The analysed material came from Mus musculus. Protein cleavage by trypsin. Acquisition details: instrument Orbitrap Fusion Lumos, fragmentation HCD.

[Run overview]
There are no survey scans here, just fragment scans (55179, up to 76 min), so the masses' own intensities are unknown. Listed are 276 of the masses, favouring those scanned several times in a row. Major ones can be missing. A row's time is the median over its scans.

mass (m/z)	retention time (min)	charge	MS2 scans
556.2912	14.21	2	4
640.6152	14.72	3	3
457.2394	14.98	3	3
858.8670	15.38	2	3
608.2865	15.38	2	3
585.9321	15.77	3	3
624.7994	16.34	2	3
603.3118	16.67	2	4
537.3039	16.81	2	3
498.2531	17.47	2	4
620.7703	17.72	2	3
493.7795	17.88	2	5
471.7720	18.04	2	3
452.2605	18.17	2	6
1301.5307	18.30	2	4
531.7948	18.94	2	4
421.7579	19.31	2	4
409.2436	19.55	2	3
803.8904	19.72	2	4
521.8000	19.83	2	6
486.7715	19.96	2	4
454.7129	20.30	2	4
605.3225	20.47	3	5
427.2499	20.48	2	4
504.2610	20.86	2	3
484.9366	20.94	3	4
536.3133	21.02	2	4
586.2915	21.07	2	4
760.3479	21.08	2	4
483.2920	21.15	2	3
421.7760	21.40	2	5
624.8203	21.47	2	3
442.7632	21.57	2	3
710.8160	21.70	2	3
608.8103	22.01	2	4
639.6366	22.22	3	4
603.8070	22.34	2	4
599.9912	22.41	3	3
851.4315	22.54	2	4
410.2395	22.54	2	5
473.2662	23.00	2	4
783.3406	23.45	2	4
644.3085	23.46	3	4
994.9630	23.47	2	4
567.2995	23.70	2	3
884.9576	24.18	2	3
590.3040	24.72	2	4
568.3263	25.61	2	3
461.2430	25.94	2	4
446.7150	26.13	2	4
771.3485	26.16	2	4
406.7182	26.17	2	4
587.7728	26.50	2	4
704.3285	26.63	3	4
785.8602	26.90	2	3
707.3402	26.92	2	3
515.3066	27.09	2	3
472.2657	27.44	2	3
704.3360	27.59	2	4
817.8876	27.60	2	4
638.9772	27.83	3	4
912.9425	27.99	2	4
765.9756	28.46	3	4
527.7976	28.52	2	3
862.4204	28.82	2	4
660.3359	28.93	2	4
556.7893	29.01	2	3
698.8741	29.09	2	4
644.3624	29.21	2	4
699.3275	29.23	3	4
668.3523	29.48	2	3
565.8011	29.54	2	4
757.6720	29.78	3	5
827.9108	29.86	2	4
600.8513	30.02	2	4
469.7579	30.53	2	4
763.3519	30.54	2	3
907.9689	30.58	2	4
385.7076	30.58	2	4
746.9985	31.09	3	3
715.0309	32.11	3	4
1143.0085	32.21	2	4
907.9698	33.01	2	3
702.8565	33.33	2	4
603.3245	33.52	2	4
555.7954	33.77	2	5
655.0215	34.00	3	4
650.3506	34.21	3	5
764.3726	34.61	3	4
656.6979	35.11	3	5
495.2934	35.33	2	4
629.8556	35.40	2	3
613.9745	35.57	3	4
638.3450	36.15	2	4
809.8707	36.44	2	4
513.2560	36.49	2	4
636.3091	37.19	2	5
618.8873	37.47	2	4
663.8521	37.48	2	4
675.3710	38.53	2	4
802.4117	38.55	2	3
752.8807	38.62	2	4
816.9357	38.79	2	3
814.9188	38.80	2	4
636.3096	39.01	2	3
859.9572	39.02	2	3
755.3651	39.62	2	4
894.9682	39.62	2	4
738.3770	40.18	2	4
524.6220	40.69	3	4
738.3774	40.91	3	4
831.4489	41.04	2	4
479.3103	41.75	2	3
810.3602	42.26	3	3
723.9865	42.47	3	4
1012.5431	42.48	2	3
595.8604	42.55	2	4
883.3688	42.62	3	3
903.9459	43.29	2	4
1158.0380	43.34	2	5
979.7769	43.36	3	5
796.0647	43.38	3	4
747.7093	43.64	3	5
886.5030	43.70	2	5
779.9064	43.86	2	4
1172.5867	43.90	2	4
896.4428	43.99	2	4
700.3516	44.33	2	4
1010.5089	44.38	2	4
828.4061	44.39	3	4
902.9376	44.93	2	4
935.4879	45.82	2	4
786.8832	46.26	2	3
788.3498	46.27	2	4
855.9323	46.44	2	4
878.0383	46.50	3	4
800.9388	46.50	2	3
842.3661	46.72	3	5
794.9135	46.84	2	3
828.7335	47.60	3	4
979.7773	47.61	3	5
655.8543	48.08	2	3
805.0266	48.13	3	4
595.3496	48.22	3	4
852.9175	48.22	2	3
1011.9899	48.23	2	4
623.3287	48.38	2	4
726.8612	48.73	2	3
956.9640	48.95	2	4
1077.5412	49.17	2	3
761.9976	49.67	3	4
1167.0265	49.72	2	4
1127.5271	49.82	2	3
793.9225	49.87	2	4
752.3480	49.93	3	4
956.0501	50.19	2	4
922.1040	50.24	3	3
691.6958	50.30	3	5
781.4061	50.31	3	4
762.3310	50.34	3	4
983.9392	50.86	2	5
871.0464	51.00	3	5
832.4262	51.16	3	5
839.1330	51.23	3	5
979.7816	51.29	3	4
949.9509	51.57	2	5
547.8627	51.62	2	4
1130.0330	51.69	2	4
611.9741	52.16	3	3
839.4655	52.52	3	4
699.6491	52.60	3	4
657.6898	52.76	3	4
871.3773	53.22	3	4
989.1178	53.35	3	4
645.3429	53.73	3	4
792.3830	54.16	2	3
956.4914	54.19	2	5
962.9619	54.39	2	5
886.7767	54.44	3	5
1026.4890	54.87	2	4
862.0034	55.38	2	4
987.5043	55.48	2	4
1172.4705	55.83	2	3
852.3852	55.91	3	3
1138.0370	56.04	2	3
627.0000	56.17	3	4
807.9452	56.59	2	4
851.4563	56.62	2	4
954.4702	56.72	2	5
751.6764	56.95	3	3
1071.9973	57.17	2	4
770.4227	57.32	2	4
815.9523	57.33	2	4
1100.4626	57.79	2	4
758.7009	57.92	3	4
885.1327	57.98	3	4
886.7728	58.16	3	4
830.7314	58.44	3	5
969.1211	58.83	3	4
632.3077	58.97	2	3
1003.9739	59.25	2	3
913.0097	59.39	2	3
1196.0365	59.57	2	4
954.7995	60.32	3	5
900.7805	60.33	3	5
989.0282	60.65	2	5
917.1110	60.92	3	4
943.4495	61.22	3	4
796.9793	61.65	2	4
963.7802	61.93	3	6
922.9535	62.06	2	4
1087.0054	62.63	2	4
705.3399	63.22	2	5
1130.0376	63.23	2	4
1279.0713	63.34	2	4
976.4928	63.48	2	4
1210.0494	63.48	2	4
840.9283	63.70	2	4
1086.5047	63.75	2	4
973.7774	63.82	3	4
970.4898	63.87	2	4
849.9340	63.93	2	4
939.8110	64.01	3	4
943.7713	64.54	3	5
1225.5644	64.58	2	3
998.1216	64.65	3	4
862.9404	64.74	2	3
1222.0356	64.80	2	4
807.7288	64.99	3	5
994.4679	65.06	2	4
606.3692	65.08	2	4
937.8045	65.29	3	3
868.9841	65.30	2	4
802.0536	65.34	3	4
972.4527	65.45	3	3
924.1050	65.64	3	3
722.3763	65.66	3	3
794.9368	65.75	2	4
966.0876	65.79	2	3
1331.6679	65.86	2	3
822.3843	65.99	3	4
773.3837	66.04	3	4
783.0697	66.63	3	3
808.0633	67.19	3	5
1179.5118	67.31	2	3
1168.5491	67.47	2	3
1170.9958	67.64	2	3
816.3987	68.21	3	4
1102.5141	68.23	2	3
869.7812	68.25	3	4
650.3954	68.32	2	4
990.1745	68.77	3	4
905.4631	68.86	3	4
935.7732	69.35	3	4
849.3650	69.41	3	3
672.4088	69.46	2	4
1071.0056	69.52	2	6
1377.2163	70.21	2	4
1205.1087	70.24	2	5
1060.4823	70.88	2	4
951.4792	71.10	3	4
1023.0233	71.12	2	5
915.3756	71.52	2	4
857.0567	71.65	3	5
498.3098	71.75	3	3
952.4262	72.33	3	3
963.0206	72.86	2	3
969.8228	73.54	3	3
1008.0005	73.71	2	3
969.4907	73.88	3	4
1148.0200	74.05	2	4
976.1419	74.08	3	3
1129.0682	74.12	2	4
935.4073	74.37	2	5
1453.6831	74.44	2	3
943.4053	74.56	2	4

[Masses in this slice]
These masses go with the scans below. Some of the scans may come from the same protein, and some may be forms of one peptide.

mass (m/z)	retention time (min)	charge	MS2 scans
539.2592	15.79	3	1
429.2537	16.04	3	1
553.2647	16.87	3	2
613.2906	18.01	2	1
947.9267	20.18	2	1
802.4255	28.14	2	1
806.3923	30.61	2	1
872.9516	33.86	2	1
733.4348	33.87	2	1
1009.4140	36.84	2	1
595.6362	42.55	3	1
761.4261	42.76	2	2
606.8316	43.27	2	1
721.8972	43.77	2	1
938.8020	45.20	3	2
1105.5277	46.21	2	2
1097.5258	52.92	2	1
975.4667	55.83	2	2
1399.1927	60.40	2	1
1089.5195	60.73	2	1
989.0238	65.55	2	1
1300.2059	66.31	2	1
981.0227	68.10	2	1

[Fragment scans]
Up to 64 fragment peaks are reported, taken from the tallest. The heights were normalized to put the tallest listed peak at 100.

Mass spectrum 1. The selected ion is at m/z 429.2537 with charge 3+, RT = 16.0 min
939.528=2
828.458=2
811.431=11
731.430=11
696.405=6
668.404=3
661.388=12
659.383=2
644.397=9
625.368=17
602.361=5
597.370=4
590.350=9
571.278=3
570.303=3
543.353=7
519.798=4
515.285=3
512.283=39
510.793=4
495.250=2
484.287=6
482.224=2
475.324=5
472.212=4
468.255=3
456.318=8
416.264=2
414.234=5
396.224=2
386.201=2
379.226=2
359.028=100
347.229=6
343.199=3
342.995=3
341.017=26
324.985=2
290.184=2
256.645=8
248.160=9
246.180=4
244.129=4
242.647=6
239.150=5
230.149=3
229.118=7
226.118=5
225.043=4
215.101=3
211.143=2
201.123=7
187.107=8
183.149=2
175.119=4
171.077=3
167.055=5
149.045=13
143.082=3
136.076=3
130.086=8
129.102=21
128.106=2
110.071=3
Plausible peptides:
#1 [+26.0157]-VRTELADKVTK: 0.55
What each peak is:
129.102,y1-H2O+
130.086,y1-NH3+
230.149,y2-H2O+
248.160,y2+
256.645,b4++
343.199,int(DKV)
347.229,y3+
379.226,y7-NH3++
414.234,int(ADKV)
475.324,y4+
484.287,a4+
510.793,b9-H2O++
512.283,b4+
519.798,b9++
590.350,y5+
597.370,a5+
625.368,b5+
661.388,y6+
696.405,b6+
811.431,b7+
939.528,b8+

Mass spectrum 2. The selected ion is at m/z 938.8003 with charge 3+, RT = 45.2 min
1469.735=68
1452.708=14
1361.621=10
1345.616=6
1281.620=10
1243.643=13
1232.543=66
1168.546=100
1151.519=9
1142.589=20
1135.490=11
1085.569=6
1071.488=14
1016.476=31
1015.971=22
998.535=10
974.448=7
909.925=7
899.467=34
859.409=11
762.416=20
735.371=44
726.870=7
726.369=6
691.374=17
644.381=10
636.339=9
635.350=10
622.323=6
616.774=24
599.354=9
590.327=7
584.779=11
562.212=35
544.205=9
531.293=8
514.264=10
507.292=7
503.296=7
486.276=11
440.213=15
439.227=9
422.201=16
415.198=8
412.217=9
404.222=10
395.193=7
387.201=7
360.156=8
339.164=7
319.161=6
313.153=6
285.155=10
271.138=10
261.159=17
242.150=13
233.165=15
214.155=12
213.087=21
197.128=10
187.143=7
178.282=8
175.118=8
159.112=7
Plausible peptides:
#1 QLNTITLPDFSDPETGSVHATSVAASR: 0.99
What each peak is:
175.118,y1+
213.087,int(PD)
214.155,a2+
242.150,b2+
339.164,b3-NH3+
360.156,int(PDF)
387.201,y4-NH3+
404.222,y4+
439.227,b4-H2O+
440.213,b4-NH3+
486.276,y5-NH3+
503.296,y5+
562.212,int(PDFSD)
590.327,y6+
622.323,y13++
691.374,y7+
726.369,y15-H2O++
726.870,y15-NH3++
735.371,y15++
762.416,y8+
899.467,y9+
909.925,y18++
998.535,y10+
1015.971,y20++
1016.476,y20++ iso1
1085.569,y11+
1142.589,y12+
1243.643,y13+
1452.708,y15-NH3+
1469.735,y15+

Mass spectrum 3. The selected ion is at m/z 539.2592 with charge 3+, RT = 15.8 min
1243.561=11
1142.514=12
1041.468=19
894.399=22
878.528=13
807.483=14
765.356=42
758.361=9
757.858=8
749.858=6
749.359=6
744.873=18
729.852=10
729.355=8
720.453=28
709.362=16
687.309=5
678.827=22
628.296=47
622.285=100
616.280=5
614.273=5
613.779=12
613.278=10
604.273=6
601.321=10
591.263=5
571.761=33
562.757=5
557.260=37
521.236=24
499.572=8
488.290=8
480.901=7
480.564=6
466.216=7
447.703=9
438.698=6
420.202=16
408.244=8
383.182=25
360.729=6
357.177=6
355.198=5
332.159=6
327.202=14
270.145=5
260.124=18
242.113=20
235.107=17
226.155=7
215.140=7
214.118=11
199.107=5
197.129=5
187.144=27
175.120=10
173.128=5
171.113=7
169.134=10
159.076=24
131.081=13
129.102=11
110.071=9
Plausible peptides:
#1 TGTITTFEHAHNMR: 0.99
What each peak is:
110.071,immonium H
131.081,a2+
159.076,b2+
175.120,y1+
187.144,int(TI-CO)
197.129,int(TI-H2O)
215.140,int(TI)
242.113,b3-H2O+
260.124,b3+
355.198,b4-H2O+
383.182,y6++
420.202,y3+
438.698,y7-H2O++
447.703,y7++
521.236,y8++
557.260,y4+
562.757,y9-H2O++
571.761,y9++
613.278,y10-H2O++
613.779,y10-H2O++ iso1
622.285,y10++
628.296,y5+
678.827,y11++
729.355,y12++
729.852,y12++ iso1
757.858,y13++
758.361,y13++ iso1
765.356,y6+
894.399,y7+
1041.468,y8+
1142.514,y9+
1243.561,y10+

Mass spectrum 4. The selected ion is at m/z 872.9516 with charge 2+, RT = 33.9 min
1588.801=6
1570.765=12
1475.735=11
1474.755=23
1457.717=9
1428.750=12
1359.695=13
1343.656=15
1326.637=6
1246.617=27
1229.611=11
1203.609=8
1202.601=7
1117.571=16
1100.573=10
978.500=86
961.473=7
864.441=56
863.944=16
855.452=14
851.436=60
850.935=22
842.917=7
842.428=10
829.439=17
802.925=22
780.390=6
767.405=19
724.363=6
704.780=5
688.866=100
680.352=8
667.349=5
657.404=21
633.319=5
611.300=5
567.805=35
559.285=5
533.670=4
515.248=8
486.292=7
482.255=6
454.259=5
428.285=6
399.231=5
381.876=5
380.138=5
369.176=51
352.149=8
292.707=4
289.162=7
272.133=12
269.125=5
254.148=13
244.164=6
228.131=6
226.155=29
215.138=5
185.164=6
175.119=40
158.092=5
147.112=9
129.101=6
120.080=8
Plausible peptides:
#1 [+26.0157]-NLDIERPTYTNLNR: 0.85
What each peak is:
158.092,y1-NH3+
175.119,y1+
226.155,a2+
254.148,b2+
272.133,y2-NH3+
289.162,y2+
352.149,b3-NH3+
369.176,b3+
399.231,int(IER)
482.255,b4+
559.285,y9-NH3++
567.805,y9++
611.300,b5+
680.352,y11-NH3++
688.866,y11++
767.405,b6+
780.390,y6+
802.925,y13++
863.944,parent-H2O++
864.441,b7+
961.473,y8-NH3+
978.500,y8+
1117.571,y9-NH3+
1229.611,b10+
1246.617,y10-NH3+
1326.637,b11-NH3+
1343.656,b11+
1359.695,y11-NH3+
1474.755,y12-NH3+
1570.765,b13+

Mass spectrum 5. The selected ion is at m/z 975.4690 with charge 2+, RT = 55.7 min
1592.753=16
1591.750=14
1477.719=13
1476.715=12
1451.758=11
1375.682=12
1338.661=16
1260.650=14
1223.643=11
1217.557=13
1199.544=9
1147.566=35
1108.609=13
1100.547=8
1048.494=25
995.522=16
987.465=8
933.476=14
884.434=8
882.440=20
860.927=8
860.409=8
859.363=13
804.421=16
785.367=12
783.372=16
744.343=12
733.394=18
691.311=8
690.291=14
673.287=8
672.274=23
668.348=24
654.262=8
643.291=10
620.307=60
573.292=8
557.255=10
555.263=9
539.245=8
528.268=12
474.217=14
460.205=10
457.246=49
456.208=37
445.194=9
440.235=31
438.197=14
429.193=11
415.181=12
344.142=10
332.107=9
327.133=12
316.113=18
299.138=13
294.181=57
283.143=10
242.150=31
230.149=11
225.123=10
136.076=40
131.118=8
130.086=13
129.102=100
Plausible peptides:
#1 ETKDTDIVDEAIYYFK: 0.99
What each peak is:
129.102,y1-H2O+
130.086,y1-NH3+
136.076,immonium Y
230.149,int(TK)
294.181,y2+
299.138,int(YY-CO)
316.113,int(DEA)
327.133,int(YY)
332.107,int(DTD)
344.142,int(VDE)
415.181,int(VDEA)
445.194,int(DTDI)
456.208,b4-H2O+
457.246,y3+
460.205,int(KDTD)
474.217,b4+
557.255,b5-H2O+
620.307,y4+
672.274,b6-H2O+
690.291,b6+
733.394,y5+
785.367,b7-H2O+
804.421,y6+
884.434,b8-H2O+
933.476,y7+
1048.494,y8+
1147.566,y9+
1199.544,b11-H2O+
1217.557,b11+
1260.650,y10+
1375.682,y11+
1476.715,y12+
1477.719,y12+ iso1
1591.750,y13+
1592.753,y13+ iso1

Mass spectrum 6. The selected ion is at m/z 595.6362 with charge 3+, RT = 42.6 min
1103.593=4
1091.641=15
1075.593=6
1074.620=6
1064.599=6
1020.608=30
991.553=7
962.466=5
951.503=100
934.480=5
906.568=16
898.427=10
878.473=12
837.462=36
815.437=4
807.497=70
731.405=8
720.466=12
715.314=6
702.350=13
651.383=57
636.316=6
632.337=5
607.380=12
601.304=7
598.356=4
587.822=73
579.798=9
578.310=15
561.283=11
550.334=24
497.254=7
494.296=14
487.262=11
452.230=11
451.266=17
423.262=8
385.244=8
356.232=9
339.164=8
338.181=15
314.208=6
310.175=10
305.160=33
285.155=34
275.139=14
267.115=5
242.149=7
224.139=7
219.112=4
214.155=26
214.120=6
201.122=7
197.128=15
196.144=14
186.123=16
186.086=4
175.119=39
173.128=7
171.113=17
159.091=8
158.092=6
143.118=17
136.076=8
Plausible peptides:
#1 YIM[+15.9949]QYIAAITNPSQR: 0.90
What each peak is:
136.076,immonium Y
158.092,y1-NH3+
175.119,y1+
487.262,y4+
601.304,y5+
702.350,y6+
715.314,b5+
815.437,y7+
Probably co-isolated: VANVSLLALYK, 2+, precursor 595.86. Ions: b2+ 171.113, b3+ 285.155, y2+ 310.175, y3+ 423.262, y4+ 494.296, y5+ 607.380, y6+ 720.466, y7+ 807.497, y8+ 906.568, y9+ 1020.608, y10+ 1091.641

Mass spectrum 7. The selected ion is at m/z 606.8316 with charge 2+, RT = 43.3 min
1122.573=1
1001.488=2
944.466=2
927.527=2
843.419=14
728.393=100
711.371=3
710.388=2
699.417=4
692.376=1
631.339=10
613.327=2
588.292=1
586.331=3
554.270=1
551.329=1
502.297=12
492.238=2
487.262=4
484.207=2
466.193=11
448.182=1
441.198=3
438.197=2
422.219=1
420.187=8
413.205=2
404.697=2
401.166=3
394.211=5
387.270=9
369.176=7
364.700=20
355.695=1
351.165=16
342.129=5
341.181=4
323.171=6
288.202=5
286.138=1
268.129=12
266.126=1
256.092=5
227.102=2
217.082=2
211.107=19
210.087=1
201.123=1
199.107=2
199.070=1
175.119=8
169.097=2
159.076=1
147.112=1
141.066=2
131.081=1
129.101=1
Plausible peptides:
#1 [+27.9949]-SGIDILVGTPGR: 0.25
#2 S[+27.9949]GIDILVGTPGR: 0.10
The peaks do not settle the modification site.
What each peak is for the leading candidate:
175.119,y1+
268.129,b3-H2O+
286.138,b3+
401.166,b4+
487.262,y5+
586.331,y6+
699.417,y7+
927.527,y9+

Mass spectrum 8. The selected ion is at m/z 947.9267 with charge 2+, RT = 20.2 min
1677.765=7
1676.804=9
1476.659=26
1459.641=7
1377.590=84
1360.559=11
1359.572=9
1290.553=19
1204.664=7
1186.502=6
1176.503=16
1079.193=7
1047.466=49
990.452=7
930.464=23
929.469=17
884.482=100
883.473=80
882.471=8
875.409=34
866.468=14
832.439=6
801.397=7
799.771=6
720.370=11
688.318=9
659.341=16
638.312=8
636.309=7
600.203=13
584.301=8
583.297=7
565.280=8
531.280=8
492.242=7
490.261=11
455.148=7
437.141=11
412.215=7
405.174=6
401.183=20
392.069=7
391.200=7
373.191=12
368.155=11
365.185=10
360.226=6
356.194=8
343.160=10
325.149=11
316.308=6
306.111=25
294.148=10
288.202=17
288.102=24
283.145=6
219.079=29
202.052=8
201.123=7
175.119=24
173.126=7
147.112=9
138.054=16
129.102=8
Plausible peptides:
#1 AM[+15.9949]SLVSNEGDSEQNEIR: 0.99
What each peak is:
173.126,int(SL-CO)
175.119,y1+
201.123,int(SL)
219.079,b2+
288.102,b3-H2O+
288.202,y2+
306.111,b3+
401.183,b4-H2O+
531.280,y4+
659.341,y5+
875.409,y7+
990.452,y8+
1047.466,y9+
1176.503,y10+
1290.553,y11+
1359.572,y12-H2O+
1360.559,y12-NH3+
1377.590,y12+
1459.641,y13-NH3+
1476.659,y13+
1676.804,y15+

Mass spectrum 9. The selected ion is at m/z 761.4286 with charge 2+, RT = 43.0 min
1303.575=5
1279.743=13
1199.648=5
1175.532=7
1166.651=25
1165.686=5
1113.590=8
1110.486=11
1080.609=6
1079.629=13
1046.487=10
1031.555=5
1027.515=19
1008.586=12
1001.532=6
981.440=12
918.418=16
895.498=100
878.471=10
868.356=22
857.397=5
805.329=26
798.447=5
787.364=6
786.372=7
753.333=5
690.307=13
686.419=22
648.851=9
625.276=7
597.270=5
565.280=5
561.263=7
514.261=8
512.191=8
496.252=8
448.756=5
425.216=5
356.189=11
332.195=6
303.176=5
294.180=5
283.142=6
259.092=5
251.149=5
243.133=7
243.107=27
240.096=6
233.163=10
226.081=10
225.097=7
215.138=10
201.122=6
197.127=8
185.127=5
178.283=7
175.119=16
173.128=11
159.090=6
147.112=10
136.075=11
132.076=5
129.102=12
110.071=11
Plausible peptides:
#1 NQLSALPPELGNLR: 0.90
What each peak is:
175.119,y1+
225.097,b2-H2O+
226.081,b2-NH3+
243.107,b2+
356.189,b3+
425.216,b4-H2O+
496.252,b5-H2O+
514.261,b5+
798.447,y7+
878.471,y8-NH3+
895.498,y8+
1008.586,y9+
1079.629,y10+
1166.651,y11+
1279.743,y12+

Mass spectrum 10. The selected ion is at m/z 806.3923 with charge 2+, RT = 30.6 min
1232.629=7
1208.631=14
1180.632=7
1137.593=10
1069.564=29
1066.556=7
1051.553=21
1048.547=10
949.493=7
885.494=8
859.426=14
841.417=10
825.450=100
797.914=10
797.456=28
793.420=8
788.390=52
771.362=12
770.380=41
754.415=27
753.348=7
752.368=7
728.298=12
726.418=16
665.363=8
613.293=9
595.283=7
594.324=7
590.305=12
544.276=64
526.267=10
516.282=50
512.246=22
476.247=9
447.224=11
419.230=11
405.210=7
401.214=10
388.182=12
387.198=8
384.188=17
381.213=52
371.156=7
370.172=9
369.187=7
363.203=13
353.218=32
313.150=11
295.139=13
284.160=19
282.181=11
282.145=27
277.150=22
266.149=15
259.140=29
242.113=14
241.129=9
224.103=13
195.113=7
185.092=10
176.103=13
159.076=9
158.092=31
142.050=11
Plausible peptides:
#1 SSGTSSGVLM[+15.9949]VGPNFR: 0.60
What each peak is:
158.092,y1-NH3+
590.305,y5+
885.494,y8-CH4SO+
949.493,y8+
1048.547,y9+

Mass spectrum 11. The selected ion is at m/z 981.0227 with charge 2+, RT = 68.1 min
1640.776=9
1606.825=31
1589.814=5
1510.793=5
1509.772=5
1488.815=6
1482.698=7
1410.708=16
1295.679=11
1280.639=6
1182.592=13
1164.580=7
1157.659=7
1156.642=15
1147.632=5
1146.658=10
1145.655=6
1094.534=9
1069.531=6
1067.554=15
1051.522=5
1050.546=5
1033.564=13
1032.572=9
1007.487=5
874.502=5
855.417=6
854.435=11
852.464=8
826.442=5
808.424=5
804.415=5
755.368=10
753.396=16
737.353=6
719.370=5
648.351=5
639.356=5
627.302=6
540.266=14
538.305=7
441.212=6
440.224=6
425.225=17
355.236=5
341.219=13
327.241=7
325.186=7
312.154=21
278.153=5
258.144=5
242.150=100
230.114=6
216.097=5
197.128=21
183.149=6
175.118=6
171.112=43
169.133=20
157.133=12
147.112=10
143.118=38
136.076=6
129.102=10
Plausible peptides:
#1 GIAIPVDLDSQVNTLFMK: 0.99
What each peak is:
129.102,y1-H2O+
143.118,a2+
147.112,y1+
169.133,int(PV-CO)
171.112,b2+
197.128,int(PV)
216.097,int(SQ)
242.150,b3+
278.153,y2+
312.154,int(PVD)
327.241,a4+
355.236,b4+
425.225,y3+
538.305,y4+
540.266,int(PVDLD)
627.302,int(PVDLDS)
639.356,y5+
753.396,y6+
852.464,y7+
1050.546,y9-NH3+
1067.554,y9+
1164.580,y10-H2O+
1182.592,y10+
1295.679,y11+
1410.708,y12+
1509.772,y13+
1589.814,y14-NH3+
1606.825,y14+

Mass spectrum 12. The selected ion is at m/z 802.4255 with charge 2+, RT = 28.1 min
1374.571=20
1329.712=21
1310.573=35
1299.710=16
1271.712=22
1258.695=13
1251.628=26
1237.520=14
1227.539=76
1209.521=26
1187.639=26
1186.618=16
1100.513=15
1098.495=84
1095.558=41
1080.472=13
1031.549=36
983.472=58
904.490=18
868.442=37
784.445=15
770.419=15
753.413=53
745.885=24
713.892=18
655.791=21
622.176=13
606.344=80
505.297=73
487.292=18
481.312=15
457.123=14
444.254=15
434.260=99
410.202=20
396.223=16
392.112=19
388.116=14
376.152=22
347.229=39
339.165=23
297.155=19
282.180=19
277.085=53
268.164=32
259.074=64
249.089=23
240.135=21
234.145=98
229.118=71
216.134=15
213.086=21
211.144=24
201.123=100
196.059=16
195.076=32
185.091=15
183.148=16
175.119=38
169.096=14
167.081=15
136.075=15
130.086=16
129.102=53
Plausible peptides:
#1 LPAAGVGDMVM[+15.9949]ATVKK: 0.45
#2 LPAAGVGDM[+15.9949]VMATVKK: 0.45
The peaks do not settle the modification site.
What each peak is for the leading candidate:
129.102,y1-H2O+
130.086,y1-NH3+
183.148,a2+
211.144,b2+
282.180,b3+
745.885,y15++
1031.549,y10-CH4SO+
1095.558,y10+
1187.639,y12-CH4SO+
1251.628,y12+
1329.712,y14-CH4SO+

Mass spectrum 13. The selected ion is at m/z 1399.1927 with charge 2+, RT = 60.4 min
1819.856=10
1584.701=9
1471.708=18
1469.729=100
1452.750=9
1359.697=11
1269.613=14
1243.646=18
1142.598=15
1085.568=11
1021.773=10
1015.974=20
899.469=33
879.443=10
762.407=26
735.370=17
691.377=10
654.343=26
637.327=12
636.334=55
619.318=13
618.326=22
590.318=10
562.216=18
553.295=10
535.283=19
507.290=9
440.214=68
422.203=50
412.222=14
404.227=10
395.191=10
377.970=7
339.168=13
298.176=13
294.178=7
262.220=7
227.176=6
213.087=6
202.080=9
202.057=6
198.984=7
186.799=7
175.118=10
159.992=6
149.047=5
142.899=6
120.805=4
Against scan 2, this peptide measures about 17.01 Da lighter. Recurring here: that scan's y8+, y9+, y11+, y12+, y13+, y15+, y15++ and y20++.
Plausible peptides:
#1 [-17.0265]-QLNTITLPDFSDPETGSVHATSVAASR: 0.99
What each peak is:
175.118,y1+
213.087,int(PD)
339.168,b3+
404.227,y4+
412.222,a4+
422.203,b4-H2O+
440.214,b4+
535.283,b5-H2O+
553.295,b5+
562.216,int(PDFSD)
590.318,y6+
636.334,b6-H2O+
637.327,b6-NH3+
654.343,b6+
691.377,y7+
735.370,y15++
762.407,y8+
899.469,y9+
1015.974,y20++
1085.568,y11+
1142.598,y12+
1243.646,y13+
1469.729,y15+

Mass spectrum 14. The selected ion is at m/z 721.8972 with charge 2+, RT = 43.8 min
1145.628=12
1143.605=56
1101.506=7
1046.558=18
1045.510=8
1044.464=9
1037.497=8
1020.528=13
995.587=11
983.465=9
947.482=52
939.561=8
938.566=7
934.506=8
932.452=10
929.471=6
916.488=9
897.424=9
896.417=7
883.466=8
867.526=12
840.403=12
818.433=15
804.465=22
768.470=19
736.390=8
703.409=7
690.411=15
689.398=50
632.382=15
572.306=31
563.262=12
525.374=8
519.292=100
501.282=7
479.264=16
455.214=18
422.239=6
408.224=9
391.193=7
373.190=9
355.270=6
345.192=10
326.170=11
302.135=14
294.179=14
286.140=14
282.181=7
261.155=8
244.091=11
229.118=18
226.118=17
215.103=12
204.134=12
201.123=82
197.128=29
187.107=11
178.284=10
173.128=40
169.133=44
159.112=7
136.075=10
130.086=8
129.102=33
Plausible peptides:
#1 SLVPVEEPIAFGGK: 0.99
What each peak is:
129.102,y1-H2O+
130.086,y1-NH3+
173.128,a2+
187.107,y2-NH3+
201.123,b2+
204.134,y2+
261.155,y3+
282.181,b3-H2O+
326.170,int(PVE)
391.193,y4-NH3+
408.224,y4+
455.214,int(PVEE)
479.264,y5+
572.306,y11++
689.398,y7+
736.390,b7-H2O+
818.433,y8+
929.471,y9-H2O+
947.482,y9+
1046.558,y10+
1143.605,y11+

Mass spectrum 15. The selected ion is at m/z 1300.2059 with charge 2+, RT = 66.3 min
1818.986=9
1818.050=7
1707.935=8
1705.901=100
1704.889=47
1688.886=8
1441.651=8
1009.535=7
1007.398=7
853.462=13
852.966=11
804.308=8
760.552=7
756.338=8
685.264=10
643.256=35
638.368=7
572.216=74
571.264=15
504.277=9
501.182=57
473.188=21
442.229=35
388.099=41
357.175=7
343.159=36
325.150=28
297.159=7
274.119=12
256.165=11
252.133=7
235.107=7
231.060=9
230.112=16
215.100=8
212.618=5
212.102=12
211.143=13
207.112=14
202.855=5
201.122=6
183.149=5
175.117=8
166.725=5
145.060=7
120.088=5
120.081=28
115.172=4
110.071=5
Plausible peptides: no peptide assigned

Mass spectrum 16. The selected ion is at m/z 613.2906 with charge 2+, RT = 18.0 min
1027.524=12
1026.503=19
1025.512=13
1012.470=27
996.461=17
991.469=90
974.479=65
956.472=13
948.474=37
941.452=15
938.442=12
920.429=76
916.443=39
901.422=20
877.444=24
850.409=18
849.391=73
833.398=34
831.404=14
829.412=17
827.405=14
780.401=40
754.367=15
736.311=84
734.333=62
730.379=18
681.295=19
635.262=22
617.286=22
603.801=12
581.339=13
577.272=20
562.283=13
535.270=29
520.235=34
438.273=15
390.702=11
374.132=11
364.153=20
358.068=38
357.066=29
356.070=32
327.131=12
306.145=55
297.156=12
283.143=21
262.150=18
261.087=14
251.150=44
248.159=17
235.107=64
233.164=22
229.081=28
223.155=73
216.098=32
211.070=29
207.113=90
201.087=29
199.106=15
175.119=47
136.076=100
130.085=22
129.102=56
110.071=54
Plausible peptides:
#1 AYAALTDEESR: 0.99
What each peak is:
136.076,immonium Y
175.119,y1+
207.113,a2+
235.107,b2+
262.150,y2+
306.145,b3+
520.235,y4+
635.262,y5+
736.311,y6+
849.391,y7+
920.429,y8+
991.469,y9+

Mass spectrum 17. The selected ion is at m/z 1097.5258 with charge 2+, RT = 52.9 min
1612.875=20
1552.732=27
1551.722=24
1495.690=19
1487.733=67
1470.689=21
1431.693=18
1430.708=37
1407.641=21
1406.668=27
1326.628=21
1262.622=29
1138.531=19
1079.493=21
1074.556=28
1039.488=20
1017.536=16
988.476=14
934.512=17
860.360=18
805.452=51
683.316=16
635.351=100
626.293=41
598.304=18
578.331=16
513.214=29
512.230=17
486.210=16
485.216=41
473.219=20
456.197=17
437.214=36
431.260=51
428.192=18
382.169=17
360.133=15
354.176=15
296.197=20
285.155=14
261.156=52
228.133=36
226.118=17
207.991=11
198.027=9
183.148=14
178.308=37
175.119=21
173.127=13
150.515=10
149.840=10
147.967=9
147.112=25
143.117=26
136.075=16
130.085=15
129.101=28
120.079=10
Plausible peptides:
#1 GIGMGNLGPAGM[+15.9949]GMEGIGFGINK: 0.35
#2 GIGMGNIGPAGM[+15.9949]GMEGIGFGINK: 0.35
#3 GIGMGNLGPAGMGM[+15.9949]EGIGFGINK: 0.20
What each peak is for the leading candidate:
120.079,immonium F
129.101,y1-H2O+
130.085,y1-NH3+
143.117,a2+
147.112,y1+
226.118,int(GPA)
228.133,b3+
261.156,y2+
285.155,int(GNL)
360.133,int(GMGN)
431.260,y4+
512.230,b6-H2O+
513.214,b6-NH3+
578.331,y5+
626.293,b7-NH3+
635.351,y6+
683.316,b8-NH3+
805.452,y8+
934.512,y9+
1262.622,y13-CH4SO+
1326.628,y13+
1430.708,y15-CH4SO+
1487.733,y16-CH4SO+
1495.690,b17-CH4SO+
1551.722,y16+
1552.732,y16+ iso1

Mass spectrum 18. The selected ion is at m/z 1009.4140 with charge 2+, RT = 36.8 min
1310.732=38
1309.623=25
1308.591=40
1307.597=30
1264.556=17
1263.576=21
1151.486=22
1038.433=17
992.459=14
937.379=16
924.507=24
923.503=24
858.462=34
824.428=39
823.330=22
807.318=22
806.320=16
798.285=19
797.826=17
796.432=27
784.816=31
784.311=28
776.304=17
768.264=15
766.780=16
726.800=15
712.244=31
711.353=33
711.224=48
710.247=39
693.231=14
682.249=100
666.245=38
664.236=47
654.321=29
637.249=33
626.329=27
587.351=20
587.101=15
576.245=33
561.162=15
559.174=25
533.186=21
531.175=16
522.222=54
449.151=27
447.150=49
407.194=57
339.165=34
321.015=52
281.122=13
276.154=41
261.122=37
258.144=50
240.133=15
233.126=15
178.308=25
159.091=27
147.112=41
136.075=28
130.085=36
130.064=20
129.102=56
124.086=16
Plausible peptides:
#1 MADMEDLFGSEAESEAER selected as M+1: 0.30
What each peak is:
449.151,b4+
693.231,b6+
806.320,b7+
807.318,b7+ iso1
1307.597,y12-NH3+
1308.591,y12-NH3+ iso1

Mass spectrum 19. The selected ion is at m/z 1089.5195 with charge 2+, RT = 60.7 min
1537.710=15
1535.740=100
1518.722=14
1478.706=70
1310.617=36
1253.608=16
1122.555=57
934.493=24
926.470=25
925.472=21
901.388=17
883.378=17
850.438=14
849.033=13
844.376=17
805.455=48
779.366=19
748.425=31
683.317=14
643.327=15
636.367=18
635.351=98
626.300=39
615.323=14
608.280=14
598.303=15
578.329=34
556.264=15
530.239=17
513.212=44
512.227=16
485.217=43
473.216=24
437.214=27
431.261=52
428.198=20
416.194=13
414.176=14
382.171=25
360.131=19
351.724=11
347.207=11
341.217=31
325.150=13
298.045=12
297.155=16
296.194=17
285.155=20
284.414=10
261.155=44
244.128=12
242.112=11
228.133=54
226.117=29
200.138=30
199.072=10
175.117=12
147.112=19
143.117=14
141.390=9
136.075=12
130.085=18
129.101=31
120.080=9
Plausible peptides:
#1 GIGMGNLGPAGMGMEGIGFGINK: 0.45
#2 GIGMGNIGPAGMGMEGIGFGINK: 0.45
The sequence fits with Ile and with Leu.
What each peak is for the leading candidate:
120.080,immonium F
129.101,y1-H2O+
130.085,y1-NH3+
143.117,a2+
147.112,y1+
200.138,a3+
226.117,int(GPA)
228.133,b3+
244.128,y2-NH3+
261.155,y2+
285.155,int(GNL)
360.131,int(GMGN)
414.176,int(PAGMG)
416.194,b5+
431.261,y4+
512.227,b6-H2O+
513.212,b6-NH3+
530.239,b6+
578.329,y5+
615.323,a7+
626.300,b7-NH3+
635.351,y6+
643.327,b7+
683.317,b8-NH3+
748.425,y7+
805.455,y8+
850.438,b10-H2O+
934.493,y9+
1122.555,y11+
1253.608,y12+
1310.617,y13+
1478.706,y15+
1518.722,y16-NH3+
1535.740,y16+

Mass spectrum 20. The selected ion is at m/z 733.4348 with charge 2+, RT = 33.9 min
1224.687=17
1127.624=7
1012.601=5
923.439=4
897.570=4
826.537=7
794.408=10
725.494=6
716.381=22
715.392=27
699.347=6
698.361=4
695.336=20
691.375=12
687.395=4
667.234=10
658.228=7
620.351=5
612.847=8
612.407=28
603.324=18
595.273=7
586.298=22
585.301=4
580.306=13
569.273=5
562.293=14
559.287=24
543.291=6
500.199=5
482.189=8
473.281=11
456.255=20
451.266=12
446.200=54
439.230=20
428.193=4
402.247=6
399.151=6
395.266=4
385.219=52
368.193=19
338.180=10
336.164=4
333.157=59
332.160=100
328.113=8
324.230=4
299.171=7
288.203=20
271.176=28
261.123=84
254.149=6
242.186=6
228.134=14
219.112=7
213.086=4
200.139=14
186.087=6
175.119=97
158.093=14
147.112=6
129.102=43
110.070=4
Plausible peptides:
#1 LKPDDATIPLLAAK: 0.90
What each peak is:
129.102,y1-H2O+
147.112,y1+
200.139,y2-H2O+
242.186,b2+
271.176,y3-H2O+
612.407,y6+
612.847,y12++
725.494,y7+
826.537,y8+
897.570,y9+
1012.601,y10+
1127.624,y11+
1224.687,y12+

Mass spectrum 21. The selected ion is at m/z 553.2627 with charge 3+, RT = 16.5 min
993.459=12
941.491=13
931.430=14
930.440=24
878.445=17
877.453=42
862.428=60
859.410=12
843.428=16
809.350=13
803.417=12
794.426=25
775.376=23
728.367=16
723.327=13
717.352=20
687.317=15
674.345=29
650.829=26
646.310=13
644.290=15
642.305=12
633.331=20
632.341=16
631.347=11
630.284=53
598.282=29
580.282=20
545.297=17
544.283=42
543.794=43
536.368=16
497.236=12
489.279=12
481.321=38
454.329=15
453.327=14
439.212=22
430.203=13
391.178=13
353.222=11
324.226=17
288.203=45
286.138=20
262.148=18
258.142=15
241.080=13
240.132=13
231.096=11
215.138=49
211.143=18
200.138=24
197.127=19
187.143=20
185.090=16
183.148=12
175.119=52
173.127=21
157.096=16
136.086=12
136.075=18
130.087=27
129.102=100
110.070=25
Plausible peptides:
#1 [+26.0157]-TGTITTFEHAHNM[+15.9949]R: 0.35
What each peak is:
110.070,immonium H
157.096,a2+
175.119,y1+
185.090,b2+
258.142,a3+
286.138,b3+
391.178,y6++
598.282,y10-CH4SO++
630.284,y10++
644.290,y5+
717.352,y6-CH4SO+
859.410,b8-H2O+
993.459,y8-CH4SO+

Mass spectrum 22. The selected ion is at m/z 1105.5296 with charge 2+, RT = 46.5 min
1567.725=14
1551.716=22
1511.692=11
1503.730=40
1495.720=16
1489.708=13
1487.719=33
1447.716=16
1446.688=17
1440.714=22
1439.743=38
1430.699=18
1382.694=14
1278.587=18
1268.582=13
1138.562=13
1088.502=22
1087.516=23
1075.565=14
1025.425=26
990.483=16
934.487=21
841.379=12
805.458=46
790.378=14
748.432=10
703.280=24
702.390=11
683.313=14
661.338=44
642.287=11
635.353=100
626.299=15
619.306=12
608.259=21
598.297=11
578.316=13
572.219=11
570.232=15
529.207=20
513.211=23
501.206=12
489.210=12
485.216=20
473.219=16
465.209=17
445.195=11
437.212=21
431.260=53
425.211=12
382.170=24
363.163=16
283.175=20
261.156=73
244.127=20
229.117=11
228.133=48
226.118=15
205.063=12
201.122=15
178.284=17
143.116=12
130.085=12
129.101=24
Plausible peptides:
#1 GIGMGNLGPAGM[+15.9949]GM[+15.9949]EGIGFGINK: 0.85
What each peak is:
129.101,y1-H2O+
130.085,y1-NH3+
143.116,a2+
226.118,int(GPA)
228.133,b3+
244.127,y2-NH3+
261.156,y2+
431.260,y4+
513.211,b6-NH3+
626.299,b7-NH3+
635.353,y6+
683.313,b8-NH3+
748.432,y7+
805.458,y8+
934.487,y9+
1138.562,y11+
1268.582,y12-NH3+
1503.730,y16-CH4SO+
1511.692,b17-CH4SO+
1567.725,y16+

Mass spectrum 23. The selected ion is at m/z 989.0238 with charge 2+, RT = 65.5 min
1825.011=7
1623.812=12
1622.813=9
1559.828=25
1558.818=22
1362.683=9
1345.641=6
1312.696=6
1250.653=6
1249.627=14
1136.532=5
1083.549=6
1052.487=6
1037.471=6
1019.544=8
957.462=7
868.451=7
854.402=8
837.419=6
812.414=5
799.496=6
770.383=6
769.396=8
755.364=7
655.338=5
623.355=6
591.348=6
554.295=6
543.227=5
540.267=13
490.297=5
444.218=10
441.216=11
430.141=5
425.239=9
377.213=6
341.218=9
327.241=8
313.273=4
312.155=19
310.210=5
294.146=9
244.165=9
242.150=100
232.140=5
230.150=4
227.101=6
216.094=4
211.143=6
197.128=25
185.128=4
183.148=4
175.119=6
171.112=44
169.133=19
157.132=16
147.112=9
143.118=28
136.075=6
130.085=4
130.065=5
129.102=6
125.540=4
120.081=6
Against scan 11, this peptide measures about 16.00 Da heavier. Shared peaks include that scan's b2+, b3+ and y1+. Moved by the same mass: that scan's y3+ to 441.216, y4+ to 554.295, y6+ to 769.396, y7+ to 868.451, y9+ to 1083.549.
Plausible peptides:
#1 GIAIPVDLDSQVNTLFM[+15.9949]K: 0.99
What each peak is:
120.081,immonium F
129.102,y1-H2O+
130.085,y1-NH3+
143.118,a2+
147.112,y1+
171.112,b2+
230.150,y2-CH4SO+
242.150,b3+
294.146,y2+
310.210,int(IPV)
312.155,int(PVD)
425.239,int(IPVD)
441.216,y3+
540.267,int(PVDLD)
554.295,y4+
591.348,y5-CH4SO+
655.338,y5+
769.396,y6+
868.451,y7+
1019.544,y9-CH4SO+
1083.549,y9+
1362.683,y12-CH4SO+
1558.818,y14-CH4SO+
1559.828,y14-CH4SO+ iso1
1622.813,y14+
1623.812,y14+ iso1

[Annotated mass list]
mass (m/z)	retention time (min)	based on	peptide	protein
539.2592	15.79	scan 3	TGTITTFEHAHNMR	Eef2
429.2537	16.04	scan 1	[+26.0157]-VRTELADKVTK (uncertain)	-
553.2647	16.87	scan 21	[+26.0157]-TGTITTFEHAHNM[+15.9949]R (only a guess)	Eef2, if the peptide is right
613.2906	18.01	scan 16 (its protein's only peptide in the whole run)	AYAALTDEESR	Sec63 (rests on one peptide)
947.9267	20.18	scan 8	AM[+15.9949]SLVSNEGDSEQNEIR	Itpr2
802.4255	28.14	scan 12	LPAAGVGDMVM[+15.9949]ATVKK (site uncertain)	Rpl23
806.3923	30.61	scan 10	SSGTSSGVLM[+15.9949]VGPNFR (uncertain)	-
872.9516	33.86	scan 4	[+26.0157]-NLDIERPTYTNLNR	Tuba1a (or a close relative)
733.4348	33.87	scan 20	LKPDDATIPLLAAK	-
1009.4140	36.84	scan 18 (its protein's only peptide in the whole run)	MADMEDLFGSEAESEAER selected as M+1 (only a guess)	Leo1, if the peptide is right (rests on one peptide)
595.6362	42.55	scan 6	YIM[+15.9949]QYIAAITNPSQR	-
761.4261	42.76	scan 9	NQLSALPPELGNLR	-
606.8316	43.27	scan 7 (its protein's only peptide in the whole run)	[+27.9949]-SGIDILVGTPGR (only a guess)	Ddx21, if the peptide is right (rests on one peptide)
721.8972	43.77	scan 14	SLVPVEEPIAFGGK	-
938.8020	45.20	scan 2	QLNTITLPDFSDPETGSVHATSVAASR	-
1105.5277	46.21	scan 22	GIGMGNLGPAGM[+15.9949]GM[+15.9949]EGIGFGINK	-
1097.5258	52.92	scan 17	GIGMGNLGPAGM[+15.9949]GMEGIGFGINK (site uncertain)	-
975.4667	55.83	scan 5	ETKDTDIVDEAIYYFK	Arpc3
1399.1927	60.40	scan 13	[-17.0265]-QLNTITLPDFSDPETGSVHATSVAASR	-
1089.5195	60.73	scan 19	GIGMGNLGPAGMGMEGIGFGINK (I or L uncertain)	-
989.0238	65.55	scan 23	GIAIPVDLDSQVNTLFM[+15.9949]K	Itpr2
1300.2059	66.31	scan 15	unassigned	-
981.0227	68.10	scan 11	GIAIPVDLDSQVNTLFMK	Itpr2

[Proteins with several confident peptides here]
- Scans 8, 11 and 23: 2 peptides of Inositol 1,4,5-trisphosphate-gated calcium channel ITPR2 (Itpr2, Q9Z329). These scans cover residues 1548-1565 and 2631-2647 of its 2701 residues.